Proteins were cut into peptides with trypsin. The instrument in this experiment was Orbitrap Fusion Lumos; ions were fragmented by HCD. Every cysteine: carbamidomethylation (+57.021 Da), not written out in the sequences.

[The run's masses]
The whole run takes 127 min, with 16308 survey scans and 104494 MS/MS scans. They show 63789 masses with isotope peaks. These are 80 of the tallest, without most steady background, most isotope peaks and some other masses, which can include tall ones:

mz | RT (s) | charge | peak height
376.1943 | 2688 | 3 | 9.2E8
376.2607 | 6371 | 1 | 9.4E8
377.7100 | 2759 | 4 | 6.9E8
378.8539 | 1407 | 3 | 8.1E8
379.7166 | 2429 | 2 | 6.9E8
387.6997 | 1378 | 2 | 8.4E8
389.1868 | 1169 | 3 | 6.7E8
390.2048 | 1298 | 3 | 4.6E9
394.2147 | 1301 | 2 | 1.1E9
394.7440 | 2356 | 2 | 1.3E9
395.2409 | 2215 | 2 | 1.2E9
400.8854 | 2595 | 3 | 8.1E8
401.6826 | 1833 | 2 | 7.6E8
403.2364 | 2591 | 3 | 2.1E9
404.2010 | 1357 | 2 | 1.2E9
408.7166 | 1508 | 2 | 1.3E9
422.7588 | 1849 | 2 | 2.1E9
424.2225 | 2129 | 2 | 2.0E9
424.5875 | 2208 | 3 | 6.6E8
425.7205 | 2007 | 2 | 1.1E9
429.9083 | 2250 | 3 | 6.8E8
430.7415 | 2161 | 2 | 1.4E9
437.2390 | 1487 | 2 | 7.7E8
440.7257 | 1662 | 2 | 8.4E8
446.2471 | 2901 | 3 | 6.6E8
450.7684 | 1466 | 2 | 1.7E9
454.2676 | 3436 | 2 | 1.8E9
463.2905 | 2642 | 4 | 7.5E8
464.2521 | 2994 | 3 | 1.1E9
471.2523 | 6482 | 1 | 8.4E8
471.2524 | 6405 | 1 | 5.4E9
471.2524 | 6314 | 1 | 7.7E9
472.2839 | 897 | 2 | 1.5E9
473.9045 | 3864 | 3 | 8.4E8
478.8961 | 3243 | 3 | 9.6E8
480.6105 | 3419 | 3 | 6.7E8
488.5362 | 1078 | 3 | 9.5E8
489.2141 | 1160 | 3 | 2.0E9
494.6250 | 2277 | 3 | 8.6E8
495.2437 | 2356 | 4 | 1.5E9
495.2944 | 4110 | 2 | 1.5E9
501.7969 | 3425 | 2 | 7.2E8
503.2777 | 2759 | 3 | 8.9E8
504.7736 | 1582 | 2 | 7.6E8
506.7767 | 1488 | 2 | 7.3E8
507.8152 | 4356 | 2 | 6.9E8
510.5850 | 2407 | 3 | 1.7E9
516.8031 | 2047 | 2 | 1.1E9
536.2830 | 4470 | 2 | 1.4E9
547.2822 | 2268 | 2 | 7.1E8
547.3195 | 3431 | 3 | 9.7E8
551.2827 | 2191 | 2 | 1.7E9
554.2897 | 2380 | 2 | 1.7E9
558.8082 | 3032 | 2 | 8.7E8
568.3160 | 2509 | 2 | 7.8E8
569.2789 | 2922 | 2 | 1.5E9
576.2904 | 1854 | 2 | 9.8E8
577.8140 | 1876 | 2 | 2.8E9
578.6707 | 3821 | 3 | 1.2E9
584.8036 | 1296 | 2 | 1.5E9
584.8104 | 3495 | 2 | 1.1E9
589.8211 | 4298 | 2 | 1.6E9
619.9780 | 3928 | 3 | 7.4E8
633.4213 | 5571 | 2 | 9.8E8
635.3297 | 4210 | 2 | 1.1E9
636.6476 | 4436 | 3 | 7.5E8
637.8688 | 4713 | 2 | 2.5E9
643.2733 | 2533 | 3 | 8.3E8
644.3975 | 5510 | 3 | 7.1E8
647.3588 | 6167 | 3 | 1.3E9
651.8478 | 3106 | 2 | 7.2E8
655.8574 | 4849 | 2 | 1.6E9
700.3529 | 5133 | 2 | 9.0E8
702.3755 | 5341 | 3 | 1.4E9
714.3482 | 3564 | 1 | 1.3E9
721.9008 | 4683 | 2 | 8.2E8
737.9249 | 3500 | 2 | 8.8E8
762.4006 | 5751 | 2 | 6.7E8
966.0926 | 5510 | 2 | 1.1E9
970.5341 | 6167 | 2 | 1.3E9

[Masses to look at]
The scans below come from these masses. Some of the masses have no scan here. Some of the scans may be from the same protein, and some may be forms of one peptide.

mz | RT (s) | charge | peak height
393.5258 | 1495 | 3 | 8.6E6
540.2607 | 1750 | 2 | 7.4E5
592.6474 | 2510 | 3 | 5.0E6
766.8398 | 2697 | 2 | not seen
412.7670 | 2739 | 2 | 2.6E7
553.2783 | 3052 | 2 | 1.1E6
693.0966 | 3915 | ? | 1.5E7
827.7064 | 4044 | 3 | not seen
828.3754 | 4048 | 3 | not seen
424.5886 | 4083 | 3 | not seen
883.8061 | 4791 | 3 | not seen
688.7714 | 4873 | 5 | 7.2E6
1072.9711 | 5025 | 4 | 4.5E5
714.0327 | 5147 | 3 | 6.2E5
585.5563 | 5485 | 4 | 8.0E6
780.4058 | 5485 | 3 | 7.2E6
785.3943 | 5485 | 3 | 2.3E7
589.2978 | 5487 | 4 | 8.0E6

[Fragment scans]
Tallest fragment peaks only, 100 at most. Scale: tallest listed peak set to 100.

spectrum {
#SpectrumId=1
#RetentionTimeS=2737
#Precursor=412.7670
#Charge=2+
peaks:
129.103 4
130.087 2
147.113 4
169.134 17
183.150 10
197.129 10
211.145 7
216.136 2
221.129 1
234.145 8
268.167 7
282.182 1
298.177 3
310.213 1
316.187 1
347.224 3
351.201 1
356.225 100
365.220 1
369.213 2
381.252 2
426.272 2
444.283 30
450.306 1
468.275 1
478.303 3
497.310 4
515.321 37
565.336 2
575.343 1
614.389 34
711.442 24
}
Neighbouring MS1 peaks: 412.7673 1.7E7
Fragment annotation: 147.113: y1 +K, 234.145: y2 +S, 444.283: y4 +PL, 515.321: y5 +A, 614.389: y6 +V, 711.442: y7 +P, 356.225: y7^2, 211.145: b2 +LP, 310.213: b3 +V, 381.252: b4 +A, 478.303: b5 +P, 129.103: y1-H2O, 130.087: y1-NH3, 216.136: y2-H2O, 426.272: y4-H2O, 497.310: y5-H2O, 183.150: a2, 450.306: a5, 169.134: int. PV-CO, 197.129: int. PV, 268.167: int. PVA, 282.182: int. APL, 298.177: int. PLS, 365.220: int. PVAP, 369.213: int. APLS, 565.336: int. PVAPLS
Peptide call: LPVAPLSK
Conf.: almost certain

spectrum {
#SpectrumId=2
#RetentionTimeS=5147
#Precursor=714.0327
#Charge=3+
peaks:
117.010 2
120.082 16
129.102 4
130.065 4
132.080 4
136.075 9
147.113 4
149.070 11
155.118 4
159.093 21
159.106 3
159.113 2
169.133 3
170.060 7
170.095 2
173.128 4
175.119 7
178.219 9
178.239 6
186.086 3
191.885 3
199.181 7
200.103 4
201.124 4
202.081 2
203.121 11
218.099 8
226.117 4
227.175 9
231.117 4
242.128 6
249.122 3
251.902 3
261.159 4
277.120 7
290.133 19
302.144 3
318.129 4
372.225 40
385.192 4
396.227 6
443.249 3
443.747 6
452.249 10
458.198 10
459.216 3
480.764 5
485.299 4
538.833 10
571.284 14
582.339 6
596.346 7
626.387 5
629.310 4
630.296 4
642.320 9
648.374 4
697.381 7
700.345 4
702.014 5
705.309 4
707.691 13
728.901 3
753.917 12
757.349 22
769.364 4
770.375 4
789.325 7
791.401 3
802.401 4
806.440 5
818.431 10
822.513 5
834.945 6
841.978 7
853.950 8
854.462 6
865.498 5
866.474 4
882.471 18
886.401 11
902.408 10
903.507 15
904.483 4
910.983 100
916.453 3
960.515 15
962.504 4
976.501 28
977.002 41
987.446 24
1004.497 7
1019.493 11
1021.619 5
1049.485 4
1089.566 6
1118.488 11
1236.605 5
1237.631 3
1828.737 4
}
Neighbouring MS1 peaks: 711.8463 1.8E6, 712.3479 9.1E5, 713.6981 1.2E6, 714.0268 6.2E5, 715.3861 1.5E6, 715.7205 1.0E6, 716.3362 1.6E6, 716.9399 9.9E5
Fragment annotation: 175.119: y1 +R, 538.833: y9^2, 596.346: y10^2 +D, 697.381: y12^2 +SD, 753.917: y13^2 +L, 818.431: y14^2 +E, 853.950: y15^2 +A, 882.471: y16^2 +G, 910.983: y17^2 +G, 976.501: y18^2 +M, 318.129: b2 +WM, 290.133: a2, 707.691: precursor-NH3^3, 186.086: int. GGA, 136.075: imm(Y), 159.093: imm(W), 977.002: y18^2 M+1
Peptide call: WMGGAELSDDGRYVLLSIR selected as M+2
Conf.: almost certain

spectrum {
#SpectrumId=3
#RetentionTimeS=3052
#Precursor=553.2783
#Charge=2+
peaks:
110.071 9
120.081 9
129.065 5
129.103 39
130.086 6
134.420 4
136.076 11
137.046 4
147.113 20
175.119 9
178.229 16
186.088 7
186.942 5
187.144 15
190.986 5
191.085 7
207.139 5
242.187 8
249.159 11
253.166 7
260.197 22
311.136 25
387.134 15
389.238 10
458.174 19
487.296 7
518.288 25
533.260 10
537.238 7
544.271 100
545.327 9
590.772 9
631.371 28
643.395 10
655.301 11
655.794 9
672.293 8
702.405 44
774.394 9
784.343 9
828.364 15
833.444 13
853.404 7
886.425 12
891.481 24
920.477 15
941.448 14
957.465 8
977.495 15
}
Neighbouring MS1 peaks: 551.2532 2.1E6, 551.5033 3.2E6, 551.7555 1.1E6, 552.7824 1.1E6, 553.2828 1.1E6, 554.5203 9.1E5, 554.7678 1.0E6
Fragment annotation: 147.113: y1 +K, 260.197: y2 +L, 389.238: y3 +E, 518.288: y4 +E, 631.371: y5 +L, 702.405: y6 +A, 833.444: y7 +M, 920.477: y8 +S, 977.495: y9 +G, 186.088: b2 +QG, 129.103: y1-H2O, 130.086: y1-NH3, 242.187: y2-H2O, 387.134: b4-NH3, 458.174: b5-NH3, 828.364: b8-H2O, 941.448: b9-H2O, 544.271: precursor-H2O^2
Peptide call: QGSMALEELK
Conf.: highly likely

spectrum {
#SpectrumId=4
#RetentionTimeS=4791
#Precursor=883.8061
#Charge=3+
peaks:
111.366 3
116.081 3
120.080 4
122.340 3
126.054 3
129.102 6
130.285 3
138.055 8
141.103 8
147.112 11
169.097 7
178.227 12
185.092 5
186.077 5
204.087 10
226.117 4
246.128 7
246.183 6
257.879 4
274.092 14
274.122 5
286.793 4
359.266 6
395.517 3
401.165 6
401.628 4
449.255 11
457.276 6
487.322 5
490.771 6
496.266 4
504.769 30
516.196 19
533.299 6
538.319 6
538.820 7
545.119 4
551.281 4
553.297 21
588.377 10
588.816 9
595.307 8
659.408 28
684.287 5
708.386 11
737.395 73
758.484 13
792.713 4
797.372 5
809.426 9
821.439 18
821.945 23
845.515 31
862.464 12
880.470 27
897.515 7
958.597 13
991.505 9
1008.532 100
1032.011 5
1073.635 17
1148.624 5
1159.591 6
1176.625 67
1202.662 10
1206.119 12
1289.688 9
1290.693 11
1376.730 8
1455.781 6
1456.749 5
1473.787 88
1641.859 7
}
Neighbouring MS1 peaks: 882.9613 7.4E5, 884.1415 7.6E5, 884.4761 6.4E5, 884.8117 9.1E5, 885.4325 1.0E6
Fragment annotation: 147.112: y1 +K, 246.183: y2 +V, 359.266: y3 +I, 487.322: y4 +Q, 588.377: y5 +T, 659.408: y6 +A, 758.484: y7 +V, 845.515: y8 +S, 958.597: y9 +L, 1073.635: y10 +D, 1202.662: y11 +E, 1289.688: y12 +S, 1376.730: y13 +S, 1473.787: y14 +P, 737.395: y14^2, 1641.859: y16 +PA, 821.439: y16^2, 274.122: b2 +CL, 595.307: b5 +LAH, 708.386: b6 +L, 809.426: b7 +T, 880.470: b8 +A, 1008.532: b9 +Q, 504.769: b9^2, 553.297: b10^2 +P, 1176.625: b11 +A, 588.816: b11^2, 129.102: y1-H2O, 1455.781: y14-H2O, 1456.749: y14-NH3, 862.464: b8-H2O, 991.505: b9-NH3, 1159.591: b11-NH3, 246.128: a2, 1148.624: a11, 141.103: int. PA-CO, 169.097: int. PA, 185.092: int. PS, 226.117: int. QP, 401.165: int. PSSE, 516.196: int. PSSED, 821.945: y16^2 M+1, 1290.693: y12 M+1
Peptide call: CLLAHLTAQPAPSSEDLSVATQIVK
Conf.: almost certain

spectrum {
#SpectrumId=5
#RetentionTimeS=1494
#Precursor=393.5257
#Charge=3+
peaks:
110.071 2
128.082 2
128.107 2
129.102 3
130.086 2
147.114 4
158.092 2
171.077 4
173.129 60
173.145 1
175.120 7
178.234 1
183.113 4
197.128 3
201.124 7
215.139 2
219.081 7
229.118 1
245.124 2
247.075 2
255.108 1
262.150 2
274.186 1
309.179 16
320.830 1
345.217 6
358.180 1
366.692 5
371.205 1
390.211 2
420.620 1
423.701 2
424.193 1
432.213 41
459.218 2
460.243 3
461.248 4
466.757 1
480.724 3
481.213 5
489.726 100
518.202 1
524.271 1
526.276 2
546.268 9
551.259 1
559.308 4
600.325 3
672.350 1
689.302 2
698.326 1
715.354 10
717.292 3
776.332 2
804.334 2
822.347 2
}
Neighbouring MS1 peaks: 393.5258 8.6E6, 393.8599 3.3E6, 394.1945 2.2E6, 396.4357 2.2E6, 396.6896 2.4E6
Fragment annotation: 175.120: y1 +R, 262.150: y2 +S, 390.211: y3 +Q, 461.248: y4 +A, 309.179: y5^2 +R, 366.692: y6^2 +D, 432.213: y7^2 +M, 489.726: y8^2 +D, 546.268: y9^2 +L, 201.124: b2 +SL, 459.218: b8^2, 158.092: y1-NH3, 245.124: y2-NH3, 600.325: y5-NH3, 715.354: y6-NH3, 358.180: y6-NH3^2, 423.701: y7-NH3^2, 480.724: y8-H2O^2, 481.213: y8-NH3^2, 183.113: b2-H2O, 173.129: a2, 219.081: int. DM-CO, 229.118: int. LD, 247.075: int. DM, 518.202: int. DMDR
Peptide call: SLDMDRAQSR
Conf.: almost certain

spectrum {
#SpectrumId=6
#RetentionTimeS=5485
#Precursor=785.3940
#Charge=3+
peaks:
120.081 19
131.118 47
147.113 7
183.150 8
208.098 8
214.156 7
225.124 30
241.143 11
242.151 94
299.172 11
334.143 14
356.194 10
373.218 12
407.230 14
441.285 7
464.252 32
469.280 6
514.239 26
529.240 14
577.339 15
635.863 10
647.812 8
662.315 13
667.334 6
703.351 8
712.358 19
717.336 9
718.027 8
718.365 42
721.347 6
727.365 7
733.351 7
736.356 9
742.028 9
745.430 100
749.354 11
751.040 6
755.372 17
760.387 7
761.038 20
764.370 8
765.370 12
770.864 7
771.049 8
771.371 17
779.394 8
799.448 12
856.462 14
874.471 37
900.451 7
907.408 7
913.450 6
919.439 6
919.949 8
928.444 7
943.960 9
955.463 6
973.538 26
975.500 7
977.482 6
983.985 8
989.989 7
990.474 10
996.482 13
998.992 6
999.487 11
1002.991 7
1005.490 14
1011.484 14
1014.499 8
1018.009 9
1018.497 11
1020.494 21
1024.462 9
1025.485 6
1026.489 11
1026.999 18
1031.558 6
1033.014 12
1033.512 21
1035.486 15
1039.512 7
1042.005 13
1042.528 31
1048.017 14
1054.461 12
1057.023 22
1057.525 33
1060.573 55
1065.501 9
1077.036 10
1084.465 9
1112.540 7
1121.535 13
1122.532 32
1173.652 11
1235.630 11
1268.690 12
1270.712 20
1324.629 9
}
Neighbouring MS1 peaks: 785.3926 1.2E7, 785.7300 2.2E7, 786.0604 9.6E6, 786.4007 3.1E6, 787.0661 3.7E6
Fragment annotation: no assignments
Peptide call: unassigned

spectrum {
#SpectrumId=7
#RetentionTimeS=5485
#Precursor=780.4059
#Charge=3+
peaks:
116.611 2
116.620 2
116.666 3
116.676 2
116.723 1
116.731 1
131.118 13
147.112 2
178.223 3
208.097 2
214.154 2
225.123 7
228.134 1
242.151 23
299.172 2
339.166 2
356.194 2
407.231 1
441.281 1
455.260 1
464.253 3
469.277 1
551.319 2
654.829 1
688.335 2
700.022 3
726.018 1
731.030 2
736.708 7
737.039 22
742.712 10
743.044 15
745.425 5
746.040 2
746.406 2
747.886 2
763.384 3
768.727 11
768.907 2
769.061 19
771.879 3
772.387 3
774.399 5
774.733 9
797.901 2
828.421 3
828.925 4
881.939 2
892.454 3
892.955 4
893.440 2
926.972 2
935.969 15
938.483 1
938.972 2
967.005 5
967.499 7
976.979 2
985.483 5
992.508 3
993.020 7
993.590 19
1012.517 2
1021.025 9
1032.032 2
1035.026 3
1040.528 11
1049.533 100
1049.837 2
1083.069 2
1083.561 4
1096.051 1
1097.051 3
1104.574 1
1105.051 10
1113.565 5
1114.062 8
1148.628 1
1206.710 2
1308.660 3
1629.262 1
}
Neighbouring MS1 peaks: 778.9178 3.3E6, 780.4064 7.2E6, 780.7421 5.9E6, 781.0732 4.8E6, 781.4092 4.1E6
Fragment annotation: 147.112: y1 +K, 407.231: y3 +PY, 464.253: y4 +G, 745.425: y7 +PAL, 1308.660: y12, 654.829: y12^2, 771.879: y14^2 +SF, 828.421: y15^2 +L, 892.454: y16^2 +Q, 935.969: y17^2 +S, 992.508: y18^2 +L, 1021.025: y19^2 +G, 1049.533: y20^2 +G, 700.022: y20^3, 1113.565: y21^2 +Q, 742.712: y21^3, 242.151: b2 +LQ, 299.172: b3 +G, 356.194: b4 +G, 469.277: b5 +L, 926.972: y17-H2O^2, 1012.517: y19-NH3^2, 1040.528: y20-H2O^2, 1104.574: y21-H2O^2, 1105.051: y21-NH3^2, 225.123: b2-NH3, 339.166: b4-NH3, 214.154: a2, 441.281: a5, 774.399: precursor-H2O^3, 774.733: precursor-NH3^3, 228.134: int. GGL, 743.044: y21^3 M+1, 772.387: y14^2 M+1, 828.925: y15^2 M+1, 892.955: y16^2 M+1, 1114.062: y21^2 M+1
Peptide call: LQGGLSQLSFPLSVEPALGPYK + a calcium ion in place of two protons (+37.947 Da) (site open)
Conf.: highly likely

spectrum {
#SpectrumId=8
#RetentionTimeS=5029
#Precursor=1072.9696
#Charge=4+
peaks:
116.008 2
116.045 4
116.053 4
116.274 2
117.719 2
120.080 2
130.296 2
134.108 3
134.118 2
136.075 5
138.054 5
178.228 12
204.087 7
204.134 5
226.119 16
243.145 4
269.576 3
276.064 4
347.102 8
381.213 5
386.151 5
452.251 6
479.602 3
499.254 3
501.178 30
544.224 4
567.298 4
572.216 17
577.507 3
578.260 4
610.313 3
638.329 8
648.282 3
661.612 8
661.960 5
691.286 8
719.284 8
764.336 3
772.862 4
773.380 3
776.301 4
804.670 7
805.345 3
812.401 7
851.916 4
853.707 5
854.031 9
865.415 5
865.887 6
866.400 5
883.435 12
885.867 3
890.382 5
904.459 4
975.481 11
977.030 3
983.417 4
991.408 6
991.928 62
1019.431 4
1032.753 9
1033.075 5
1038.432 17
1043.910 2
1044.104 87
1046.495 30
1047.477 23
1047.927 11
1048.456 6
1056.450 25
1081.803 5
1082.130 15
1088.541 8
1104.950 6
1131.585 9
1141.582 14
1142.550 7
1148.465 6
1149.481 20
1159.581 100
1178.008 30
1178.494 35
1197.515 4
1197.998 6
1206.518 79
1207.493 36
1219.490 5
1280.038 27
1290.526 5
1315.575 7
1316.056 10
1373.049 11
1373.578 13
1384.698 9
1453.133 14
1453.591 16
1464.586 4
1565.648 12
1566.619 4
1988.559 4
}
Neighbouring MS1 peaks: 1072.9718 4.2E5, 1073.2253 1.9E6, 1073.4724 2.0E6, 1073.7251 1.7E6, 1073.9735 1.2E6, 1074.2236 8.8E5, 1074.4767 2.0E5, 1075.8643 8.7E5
Fragment annotation: 204.134: y2 +GK, 578.260: y5 +CVD, 764.336: y6 +W, 1219.490: y10, 1290.526: y11 +A, 991.928: y17^2, 661.612: y17^3, 1056.450: y18^2 +E, 1149.481: y19^2 +W, 1178.008: y20^2 +G, 1206.518: y21^2 +G, 804.670: y21^3, 1280.038: y22^2 +F, 853.707: y22^3, 1315.575: y23^2 +A, 1373.049: y24^2 +D, 1565.648: y27^2 +PQC, 1044.104: y27^3, 1081.803: y28^3 +L, 452.251: b5, 638.329: b6 +W, 812.401: b8 +SS, 883.435: b9 +A, 1046.495: b10 +Y, 1159.581: b11 +L, 1384.698: b13 +PQ, 983.417: y17-NH3^2, 1047.927: y18-NH3^2, 1197.515: y21-H2O^2, 1197.998: y21-NH3^2, 865.415: b9-H2O, 1141.582: b11-H2O, 1131.585: a11, 226.119: int. PQ, 276.064: int. CD, 347.102: int. CDA, 381.213: int. PSPV, 386.151: int. PQC, 501.178: int. PQCD, 567.298: int. PSPVW, 572.216: int. PQCDA, 719.284: int. PQCDAF, 120.080: imm(F), 136.075: imm(Y), 1082.130: y28^3 M+1
Peptide call: APSPVWSSAYLPQCDAFGGWEPVQCHAATGHCWCVDGK
Conf.: almost certain

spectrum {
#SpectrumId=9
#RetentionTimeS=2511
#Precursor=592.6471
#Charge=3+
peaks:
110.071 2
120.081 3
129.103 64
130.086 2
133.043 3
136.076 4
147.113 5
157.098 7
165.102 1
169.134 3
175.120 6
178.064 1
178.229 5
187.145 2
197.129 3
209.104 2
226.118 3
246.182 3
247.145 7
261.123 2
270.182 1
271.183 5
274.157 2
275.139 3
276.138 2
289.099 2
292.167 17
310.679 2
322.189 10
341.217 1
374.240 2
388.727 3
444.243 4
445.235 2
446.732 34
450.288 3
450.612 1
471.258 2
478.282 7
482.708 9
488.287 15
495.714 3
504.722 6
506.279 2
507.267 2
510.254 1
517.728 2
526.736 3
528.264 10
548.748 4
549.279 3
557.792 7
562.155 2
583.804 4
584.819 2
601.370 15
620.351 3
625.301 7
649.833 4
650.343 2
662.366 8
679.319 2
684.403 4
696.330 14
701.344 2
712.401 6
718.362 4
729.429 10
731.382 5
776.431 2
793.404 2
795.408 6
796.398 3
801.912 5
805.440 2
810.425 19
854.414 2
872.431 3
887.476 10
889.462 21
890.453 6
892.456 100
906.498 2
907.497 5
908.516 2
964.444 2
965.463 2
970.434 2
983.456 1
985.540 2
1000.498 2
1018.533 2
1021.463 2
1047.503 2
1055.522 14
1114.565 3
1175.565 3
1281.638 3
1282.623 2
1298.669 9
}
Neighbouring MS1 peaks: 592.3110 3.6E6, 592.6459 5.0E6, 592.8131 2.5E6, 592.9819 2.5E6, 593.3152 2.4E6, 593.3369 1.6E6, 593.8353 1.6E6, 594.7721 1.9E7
Fragment annotation: 147.113: y1 +K, 246.182: y2 +V, 374.240: y3 +Q, 488.287: y4 +N, 601.370: y5 +I, 729.429: y6 +Q, 889.462: y7 +C, 445.235: y7^2, 1114.565: y9 +PQ, 557.792: y9^2, 1298.669: y11 +PS, 649.833: y11^2, 718.362: y12^2 +H, 810.425: y14^2 +LA, 157.098: b2 +GV, 270.182: b3 +L, 341.217: b4 +A, 478.282: b5 +H, 662.366: b7 +PS, 887.476: b9 +PQ, 444.243: b9^2, 1047.503: b10 +C, 1175.565: b11 +Q, 130.086: y1-NH3, 471.258: y4-NH3, 712.401: y6-NH3, 872.431: y7-NH3, 1000.498: y8-NH3, 549.279: y9-NH3^2, 1281.638: y11-NH3, 801.912: y14-NH3^2, 129.103: a2, 450.288: a5, 209.104: int. AH, 226.118: int. PQ, 289.099: int. QC, 322.189: int. LAH, 110.071: imm(H), 133.043: imm(C(cam))
Peptide call: GVLAHPSPQCQINQVK
Conf.: almost certain
Likely interfering peptide: KYPVASFTDR, charge 2, m/z 592.31; its peaks: 175.120: y1, 292.167: b2, 625.301: y5, 696.330: y6, 795.408: y7, 892.456: y8, 1055.522: y9

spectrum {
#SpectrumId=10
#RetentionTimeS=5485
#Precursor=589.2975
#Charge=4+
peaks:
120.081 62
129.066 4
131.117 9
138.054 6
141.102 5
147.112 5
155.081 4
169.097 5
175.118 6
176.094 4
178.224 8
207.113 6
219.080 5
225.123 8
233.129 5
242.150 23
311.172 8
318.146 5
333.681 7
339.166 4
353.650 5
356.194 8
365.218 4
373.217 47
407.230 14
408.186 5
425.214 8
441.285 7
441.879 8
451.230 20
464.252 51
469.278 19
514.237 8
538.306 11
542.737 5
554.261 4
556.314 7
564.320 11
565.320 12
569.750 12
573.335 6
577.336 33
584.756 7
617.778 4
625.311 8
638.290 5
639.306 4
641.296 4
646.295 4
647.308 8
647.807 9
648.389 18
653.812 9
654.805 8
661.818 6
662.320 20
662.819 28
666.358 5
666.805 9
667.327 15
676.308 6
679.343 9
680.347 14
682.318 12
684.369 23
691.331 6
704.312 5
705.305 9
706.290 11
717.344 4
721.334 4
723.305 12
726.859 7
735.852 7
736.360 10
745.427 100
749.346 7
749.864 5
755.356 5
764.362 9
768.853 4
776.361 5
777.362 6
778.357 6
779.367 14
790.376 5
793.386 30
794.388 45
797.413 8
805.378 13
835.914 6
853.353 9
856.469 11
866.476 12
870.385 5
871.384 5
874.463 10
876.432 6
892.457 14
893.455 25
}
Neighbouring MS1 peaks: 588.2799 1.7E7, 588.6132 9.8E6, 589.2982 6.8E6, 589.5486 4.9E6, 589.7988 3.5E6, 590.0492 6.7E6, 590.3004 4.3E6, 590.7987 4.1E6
Against scan 7, the neutral mass is about 14.97 Da heavier. The peaks in common include that scan's b2, b4, b5, y1, y3, y4 and y7. Moved by the same mass, divided by the ion's charge: scan 7's y12^2 to 662.320, y14^2 to 779.367, y15^2 to 835.914.
Fragment annotation: 147.112: y1 +K, 407.230: y3 +PY, 464.252: y4 +G, 577.336: y5 +L, 745.427: y7 +PA, 373.217: y7^2, 662.320: y12^2, 735.852: y13^2 +F, 779.367: y14^2 +S, 835.914: y15^2 +L, 242.150: b2 +LQ, 356.194: b4 +GG, 469.278: b5 +L, 556.314: b6 +S, 684.369: b7 +Q, 225.123: b2-NH3, 339.166: b4-NH3, 538.306: b6-H2O, 666.358: b7-H2O, 866.476: b9-H2O, 441.285: a5, 141.102: int. PA-CO, 155.081: int. GP, 169.097: int. PA, 318.146: int. GPY, 120.081: imm(F), 662.819: y12^2 M+1, 736.360: y13^2 M+1
Peptide call: LQGGLSQLSFPLSVEPALGPYK with an iron(III) ion in place of three protons (+52.911 Da) (unlocalised)
Conf.: highly likely

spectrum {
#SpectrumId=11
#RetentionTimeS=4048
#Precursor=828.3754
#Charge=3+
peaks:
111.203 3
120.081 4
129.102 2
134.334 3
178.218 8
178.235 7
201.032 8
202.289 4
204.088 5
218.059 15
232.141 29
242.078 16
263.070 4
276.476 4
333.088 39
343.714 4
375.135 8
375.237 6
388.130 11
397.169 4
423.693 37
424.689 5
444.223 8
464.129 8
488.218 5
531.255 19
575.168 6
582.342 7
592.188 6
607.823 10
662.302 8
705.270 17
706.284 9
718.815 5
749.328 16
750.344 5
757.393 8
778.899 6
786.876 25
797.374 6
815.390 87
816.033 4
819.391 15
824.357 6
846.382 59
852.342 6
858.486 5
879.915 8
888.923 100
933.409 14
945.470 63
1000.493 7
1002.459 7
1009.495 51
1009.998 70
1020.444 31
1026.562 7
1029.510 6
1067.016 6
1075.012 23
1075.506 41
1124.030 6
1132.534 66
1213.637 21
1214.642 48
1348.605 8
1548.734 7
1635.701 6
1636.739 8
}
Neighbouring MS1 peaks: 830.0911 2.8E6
Fragment annotation: 232.141: y2 +GR, 444.223: y4 +PD, 531.255: y5 +S, 662.302: y6 +M, 749.328: y7 +S, 846.382: y8 +P, 423.693: y8^2, 933.409: y9 +S, 1020.444: y10 +S, 786.876: y15^2, 815.390: y16^2 +G, 888.923: y17^2 +F, 945.470: y18^2 +L, 1009.495: y19^2 +Q, 1075.012: y20^2 +M, 1132.534: y21^2 +D, 218.059: b2 +GC, 333.088: b3 +D, 464.129: b4 +M, 592.188: b5 +Q, 705.270: b6 +L, 852.342: b7 +F, 879.915: y17-H2O^2, 1000.493: y19-H2O^2, 1124.030: y21-NH3^2, 575.168: b5-NH3, 375.135: int. DMQ, 488.218: int. DMQL, 120.081: imm(F), 1009.998: y19^2 M+1, 1075.506: y20^2 M+1
Peptide call: GCDMQLFGPRGEISSPSMSPDGR selected as M+2
Conf.: almost certain

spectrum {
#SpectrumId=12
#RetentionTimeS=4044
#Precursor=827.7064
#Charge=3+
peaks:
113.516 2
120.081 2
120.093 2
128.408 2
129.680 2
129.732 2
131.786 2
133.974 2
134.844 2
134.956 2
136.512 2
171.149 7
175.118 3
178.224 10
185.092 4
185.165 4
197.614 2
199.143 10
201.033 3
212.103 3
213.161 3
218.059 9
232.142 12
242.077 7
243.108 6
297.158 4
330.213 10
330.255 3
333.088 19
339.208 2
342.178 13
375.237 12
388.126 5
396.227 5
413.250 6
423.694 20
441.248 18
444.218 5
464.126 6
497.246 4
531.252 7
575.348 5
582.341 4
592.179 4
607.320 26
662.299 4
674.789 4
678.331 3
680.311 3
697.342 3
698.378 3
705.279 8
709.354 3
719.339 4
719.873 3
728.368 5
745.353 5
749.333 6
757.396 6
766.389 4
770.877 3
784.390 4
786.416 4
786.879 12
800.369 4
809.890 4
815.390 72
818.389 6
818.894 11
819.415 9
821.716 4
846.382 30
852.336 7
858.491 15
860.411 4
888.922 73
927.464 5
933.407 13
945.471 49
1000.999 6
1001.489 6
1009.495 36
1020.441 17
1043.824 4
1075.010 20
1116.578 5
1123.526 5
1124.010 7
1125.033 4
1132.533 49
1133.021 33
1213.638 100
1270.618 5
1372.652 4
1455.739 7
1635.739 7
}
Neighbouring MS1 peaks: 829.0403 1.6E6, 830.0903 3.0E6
Fragment annotation: 175.118: y1 +R, 232.142: y2 +G, 444.218: y4 +PD, 531.252: y5 +S, 662.299: y6 +M, 749.333: y7 +S, 846.382: y8 +P, 423.694: y8^2, 933.407: y9 +S, 1020.441: y10 +S, 786.879: y15^2, 815.390: y16^2 +G, 888.922: y17^2 +F, 945.471: y18^2 +L, 1009.495: y19^2 +Q, 1075.010: y20^2 +M, 1132.533: y21^2 +D, 218.059: b2 +GC, 333.088: b3 +D, 464.126: b4 +M, 592.179: b5 +Q, 705.279: b6 +L, 852.336: b7 +F, 674.789: b12^2, 1635.739: b15 +ISS, 1123.526: y21-H2O^2, 1124.010: y21-NH3^2, 821.716: precursor-H2O^3, 185.092: int. SP, 120.081: imm(F)
Peptide call: GCDMQLFGPRGEISSPSMSPDGR
Conf.: almost certain
Likely interfering peptide: VVGGQPGNSPWTVSLR, charge 2, m/z 827.44; its peaks: 199.143: b2, 375.237: y3, 441.248: b5, 858.491: y7, 1116.578: y10, 1213.638: y11, 1455.739: y14

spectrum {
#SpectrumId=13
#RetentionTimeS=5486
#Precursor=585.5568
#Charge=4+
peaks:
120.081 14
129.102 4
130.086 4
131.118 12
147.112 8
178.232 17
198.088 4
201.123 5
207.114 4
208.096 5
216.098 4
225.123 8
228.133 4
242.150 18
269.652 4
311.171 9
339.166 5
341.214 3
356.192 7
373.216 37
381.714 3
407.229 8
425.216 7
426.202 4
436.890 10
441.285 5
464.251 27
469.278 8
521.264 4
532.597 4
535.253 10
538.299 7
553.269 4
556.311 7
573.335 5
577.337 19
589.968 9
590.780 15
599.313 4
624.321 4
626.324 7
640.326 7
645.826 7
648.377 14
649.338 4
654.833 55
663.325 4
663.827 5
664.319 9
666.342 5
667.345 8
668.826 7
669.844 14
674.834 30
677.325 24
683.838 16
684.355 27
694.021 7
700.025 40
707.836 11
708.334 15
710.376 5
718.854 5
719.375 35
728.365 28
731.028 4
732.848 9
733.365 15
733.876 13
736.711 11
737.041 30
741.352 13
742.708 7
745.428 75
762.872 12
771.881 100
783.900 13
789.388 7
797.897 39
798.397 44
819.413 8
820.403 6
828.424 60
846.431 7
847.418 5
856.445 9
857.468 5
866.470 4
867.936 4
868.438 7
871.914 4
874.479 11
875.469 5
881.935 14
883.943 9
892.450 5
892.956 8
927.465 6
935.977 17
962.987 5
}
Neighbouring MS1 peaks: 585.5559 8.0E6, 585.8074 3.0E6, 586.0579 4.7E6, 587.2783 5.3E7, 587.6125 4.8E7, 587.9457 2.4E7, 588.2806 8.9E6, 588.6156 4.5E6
Same neutral mass as scan 7, in a different charge state and at about the same time. The peaks in common include that scan's y3, y4, y7, y12^2, y14^2, y15^2, y16^2 and y17^2.
Fragment annotation: 147.112: y1 +K, 407.229: y3 +PY, 464.251: y4 +G, 577.337: y5 +L, 648.377: y6 +A, 745.428: y7 +P, 373.216: y7^2, 654.833: y12^2, 728.365: y13^2 +F, 771.881: y14^2 +S, 828.424: y15^2 +L, 892.450: y16^2 +Q, 935.977: y17^2 +S, 242.150: b2 +LQ, 356.192: b4 +GG, 469.278: b5 +L, 556.311: b6 +S, 129.102: y1-H2O, 130.086: y1-NH3, 645.826: y12-H2O^2, 762.872: y14-H2O^2, 819.413: y15-H2O^2, 883.943: y16-NH3^2, 927.465: y17-NH3^2, 225.123: b2-NH3, 339.166: b4-NH3, 538.299: b6-H2O, 667.345: b7-NH3, 866.470: b9-H2O, 441.285: a5, 198.088: int. SQ-H2O, 201.123: int. LS, 216.098: int. SQ, 228.133: int. GGL, 120.081: imm(F), 892.956: y16^2 M+1
Peptide call: LQGGLSQLSFPLSVEPALGPYK with a calcium ion in place of two protons (+37.947 Da); the site is not settled
Conf.: highly likely

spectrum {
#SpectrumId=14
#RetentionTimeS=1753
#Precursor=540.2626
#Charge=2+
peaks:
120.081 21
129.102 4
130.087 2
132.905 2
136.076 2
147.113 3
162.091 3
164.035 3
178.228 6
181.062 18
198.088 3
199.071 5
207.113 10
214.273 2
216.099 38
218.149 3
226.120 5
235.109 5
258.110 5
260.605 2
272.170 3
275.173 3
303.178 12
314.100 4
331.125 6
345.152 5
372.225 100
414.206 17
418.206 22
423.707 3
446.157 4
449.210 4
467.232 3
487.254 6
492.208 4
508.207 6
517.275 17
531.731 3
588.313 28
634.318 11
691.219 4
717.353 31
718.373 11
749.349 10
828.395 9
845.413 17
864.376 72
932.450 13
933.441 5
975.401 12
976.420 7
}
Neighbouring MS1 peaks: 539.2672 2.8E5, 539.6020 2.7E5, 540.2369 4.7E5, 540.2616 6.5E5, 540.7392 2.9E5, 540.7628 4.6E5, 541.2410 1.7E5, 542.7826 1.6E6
Fragment annotation: 303.178: y3 +AGR, 418.206: y4 +D, 517.275: y5 +V, 588.313: y6 +A, 717.353: y7 +E, 845.413: y8 +Q, 932.450: y9 +S, 235.109: b2 +FS, 492.208: b4 +QE, 828.395: y8-NH3, 414.206: y8-H2O^2, 345.152: b3-H2O, 207.113: a2, 120.081: imm(F)
Peptide call: FSQEAVDAGR
Conf.: almost certain
Likely interfering peptide: SQDDFDPGAK, charge 2, m/z 540.24; its peaks: 147.113: y1, 216.099: b2, 218.149: y2, 275.173: y3, 331.125: b3, 372.225: y4, 446.157: b4, 487.254: y5, 634.318: y6, 749.349: y7, 864.376: y8

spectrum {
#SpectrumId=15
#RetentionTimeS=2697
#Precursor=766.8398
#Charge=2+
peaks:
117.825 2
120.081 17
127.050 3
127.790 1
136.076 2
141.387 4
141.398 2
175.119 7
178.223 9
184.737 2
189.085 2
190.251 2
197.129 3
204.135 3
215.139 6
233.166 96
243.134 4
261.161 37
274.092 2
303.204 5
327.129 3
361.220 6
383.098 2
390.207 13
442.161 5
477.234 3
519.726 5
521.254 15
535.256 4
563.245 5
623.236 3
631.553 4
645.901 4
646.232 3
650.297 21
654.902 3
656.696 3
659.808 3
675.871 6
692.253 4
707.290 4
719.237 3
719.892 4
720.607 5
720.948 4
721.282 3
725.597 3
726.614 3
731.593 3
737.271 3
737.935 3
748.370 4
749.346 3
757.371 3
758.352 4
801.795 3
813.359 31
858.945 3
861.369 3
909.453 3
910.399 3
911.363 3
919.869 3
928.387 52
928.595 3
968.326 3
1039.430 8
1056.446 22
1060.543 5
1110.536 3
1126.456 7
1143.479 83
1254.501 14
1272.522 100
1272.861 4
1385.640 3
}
Fragment annotation: 175.119: y1 +R, 361.220: y3 +SV, 521.254: y4 +C, 650.297: y5 +E, 813.359: y6 +Y, 928.387: y7 +D, 1056.446: y8 +Q, 1143.479: y9 +S, 1272.522: y10 +E, 261.161: b2 +FI, 390.207: b3 +E, 477.234: b4 +S, 911.363: y7-NH3, 519.726: y8-H2O^2, 1126.456: y9-NH3, 1254.501: y10-H2O, 233.166: a2, 215.139: int. IE-CO, 243.134: int. IE, 120.081: imm(F), 136.076: imm(Y)
Peptide call: FIESQDYECSVR
Conf.: almost certain

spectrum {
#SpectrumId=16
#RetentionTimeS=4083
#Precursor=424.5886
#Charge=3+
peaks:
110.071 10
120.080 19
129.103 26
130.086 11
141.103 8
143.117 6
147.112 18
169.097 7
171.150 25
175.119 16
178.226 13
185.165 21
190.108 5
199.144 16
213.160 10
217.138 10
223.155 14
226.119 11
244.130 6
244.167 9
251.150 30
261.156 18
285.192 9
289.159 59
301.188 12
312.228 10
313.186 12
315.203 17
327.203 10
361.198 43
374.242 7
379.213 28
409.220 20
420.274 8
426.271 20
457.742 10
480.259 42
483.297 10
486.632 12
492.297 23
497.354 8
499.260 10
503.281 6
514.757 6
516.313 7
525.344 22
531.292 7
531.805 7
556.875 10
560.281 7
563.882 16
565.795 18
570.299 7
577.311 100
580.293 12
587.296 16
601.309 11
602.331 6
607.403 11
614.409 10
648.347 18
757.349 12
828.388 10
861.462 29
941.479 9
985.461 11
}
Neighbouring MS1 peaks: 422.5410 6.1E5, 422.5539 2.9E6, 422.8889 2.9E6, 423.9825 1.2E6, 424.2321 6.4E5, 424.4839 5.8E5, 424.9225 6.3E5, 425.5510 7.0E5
Fragment annotation: 175.119: y1 +R, 409.220: y3 +SF, 480.259: y4 +A, 577.311: y5 +P, 289.159: y5^2, 648.347: y6 +A, 861.462: y9 +GGV, 199.144: b2 +VV, 312.228: b3 +L, 525.344: b6 +VGG, 560.281: y5-NH3, 171.150: a2, 313.186: int. VGGV, 327.203: int. LVGG, 120.080: imm(F)
Peptide call: VVLVGGVAPASFR
Conf.: almost certain

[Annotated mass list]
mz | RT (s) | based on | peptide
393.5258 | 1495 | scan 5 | SLDMDRAQSR
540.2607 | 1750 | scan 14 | FSQEAVDAGR
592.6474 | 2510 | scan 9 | GVLAHPSPQCQINQVK
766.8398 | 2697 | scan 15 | FIESQDYECSVR
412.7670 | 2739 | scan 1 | LPVAPLSK
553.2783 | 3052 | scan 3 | QGSMALEELK
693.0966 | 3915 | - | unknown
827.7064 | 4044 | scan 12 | GCDMQLFGPRGEISSPSMSPDGR
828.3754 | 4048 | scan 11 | GCDMQLFGPRGEISSPSMSPDGR selected as M+2
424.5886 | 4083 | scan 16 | VVLVGGVAPASFR
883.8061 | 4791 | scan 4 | CLLAHLTAQPAPSSEDLSVATQIVK
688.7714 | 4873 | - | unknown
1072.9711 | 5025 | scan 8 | APSPVWSSAYLPQCDAFGGWEPVQCHAATGHCWCVDGK
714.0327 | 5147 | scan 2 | WMGGAELSDDGRYVLLSIR selected as M+2
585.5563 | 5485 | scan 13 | LQGGLSQLSFPLSVEPALGPYK with a calcium ion in place of two protons (+37.947 Da); the site is not settled
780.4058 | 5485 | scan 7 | LQGGLSQLSFPLSVEPALGPYK + a calcium ion in place of two protons (+37.947 Da) (site open)
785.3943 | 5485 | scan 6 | unknown
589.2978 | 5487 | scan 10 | LQGGLSQLSFPLSVEPALGPYK with an iron(III) ion in place of three protons (+52.911 Da) (unlocalised)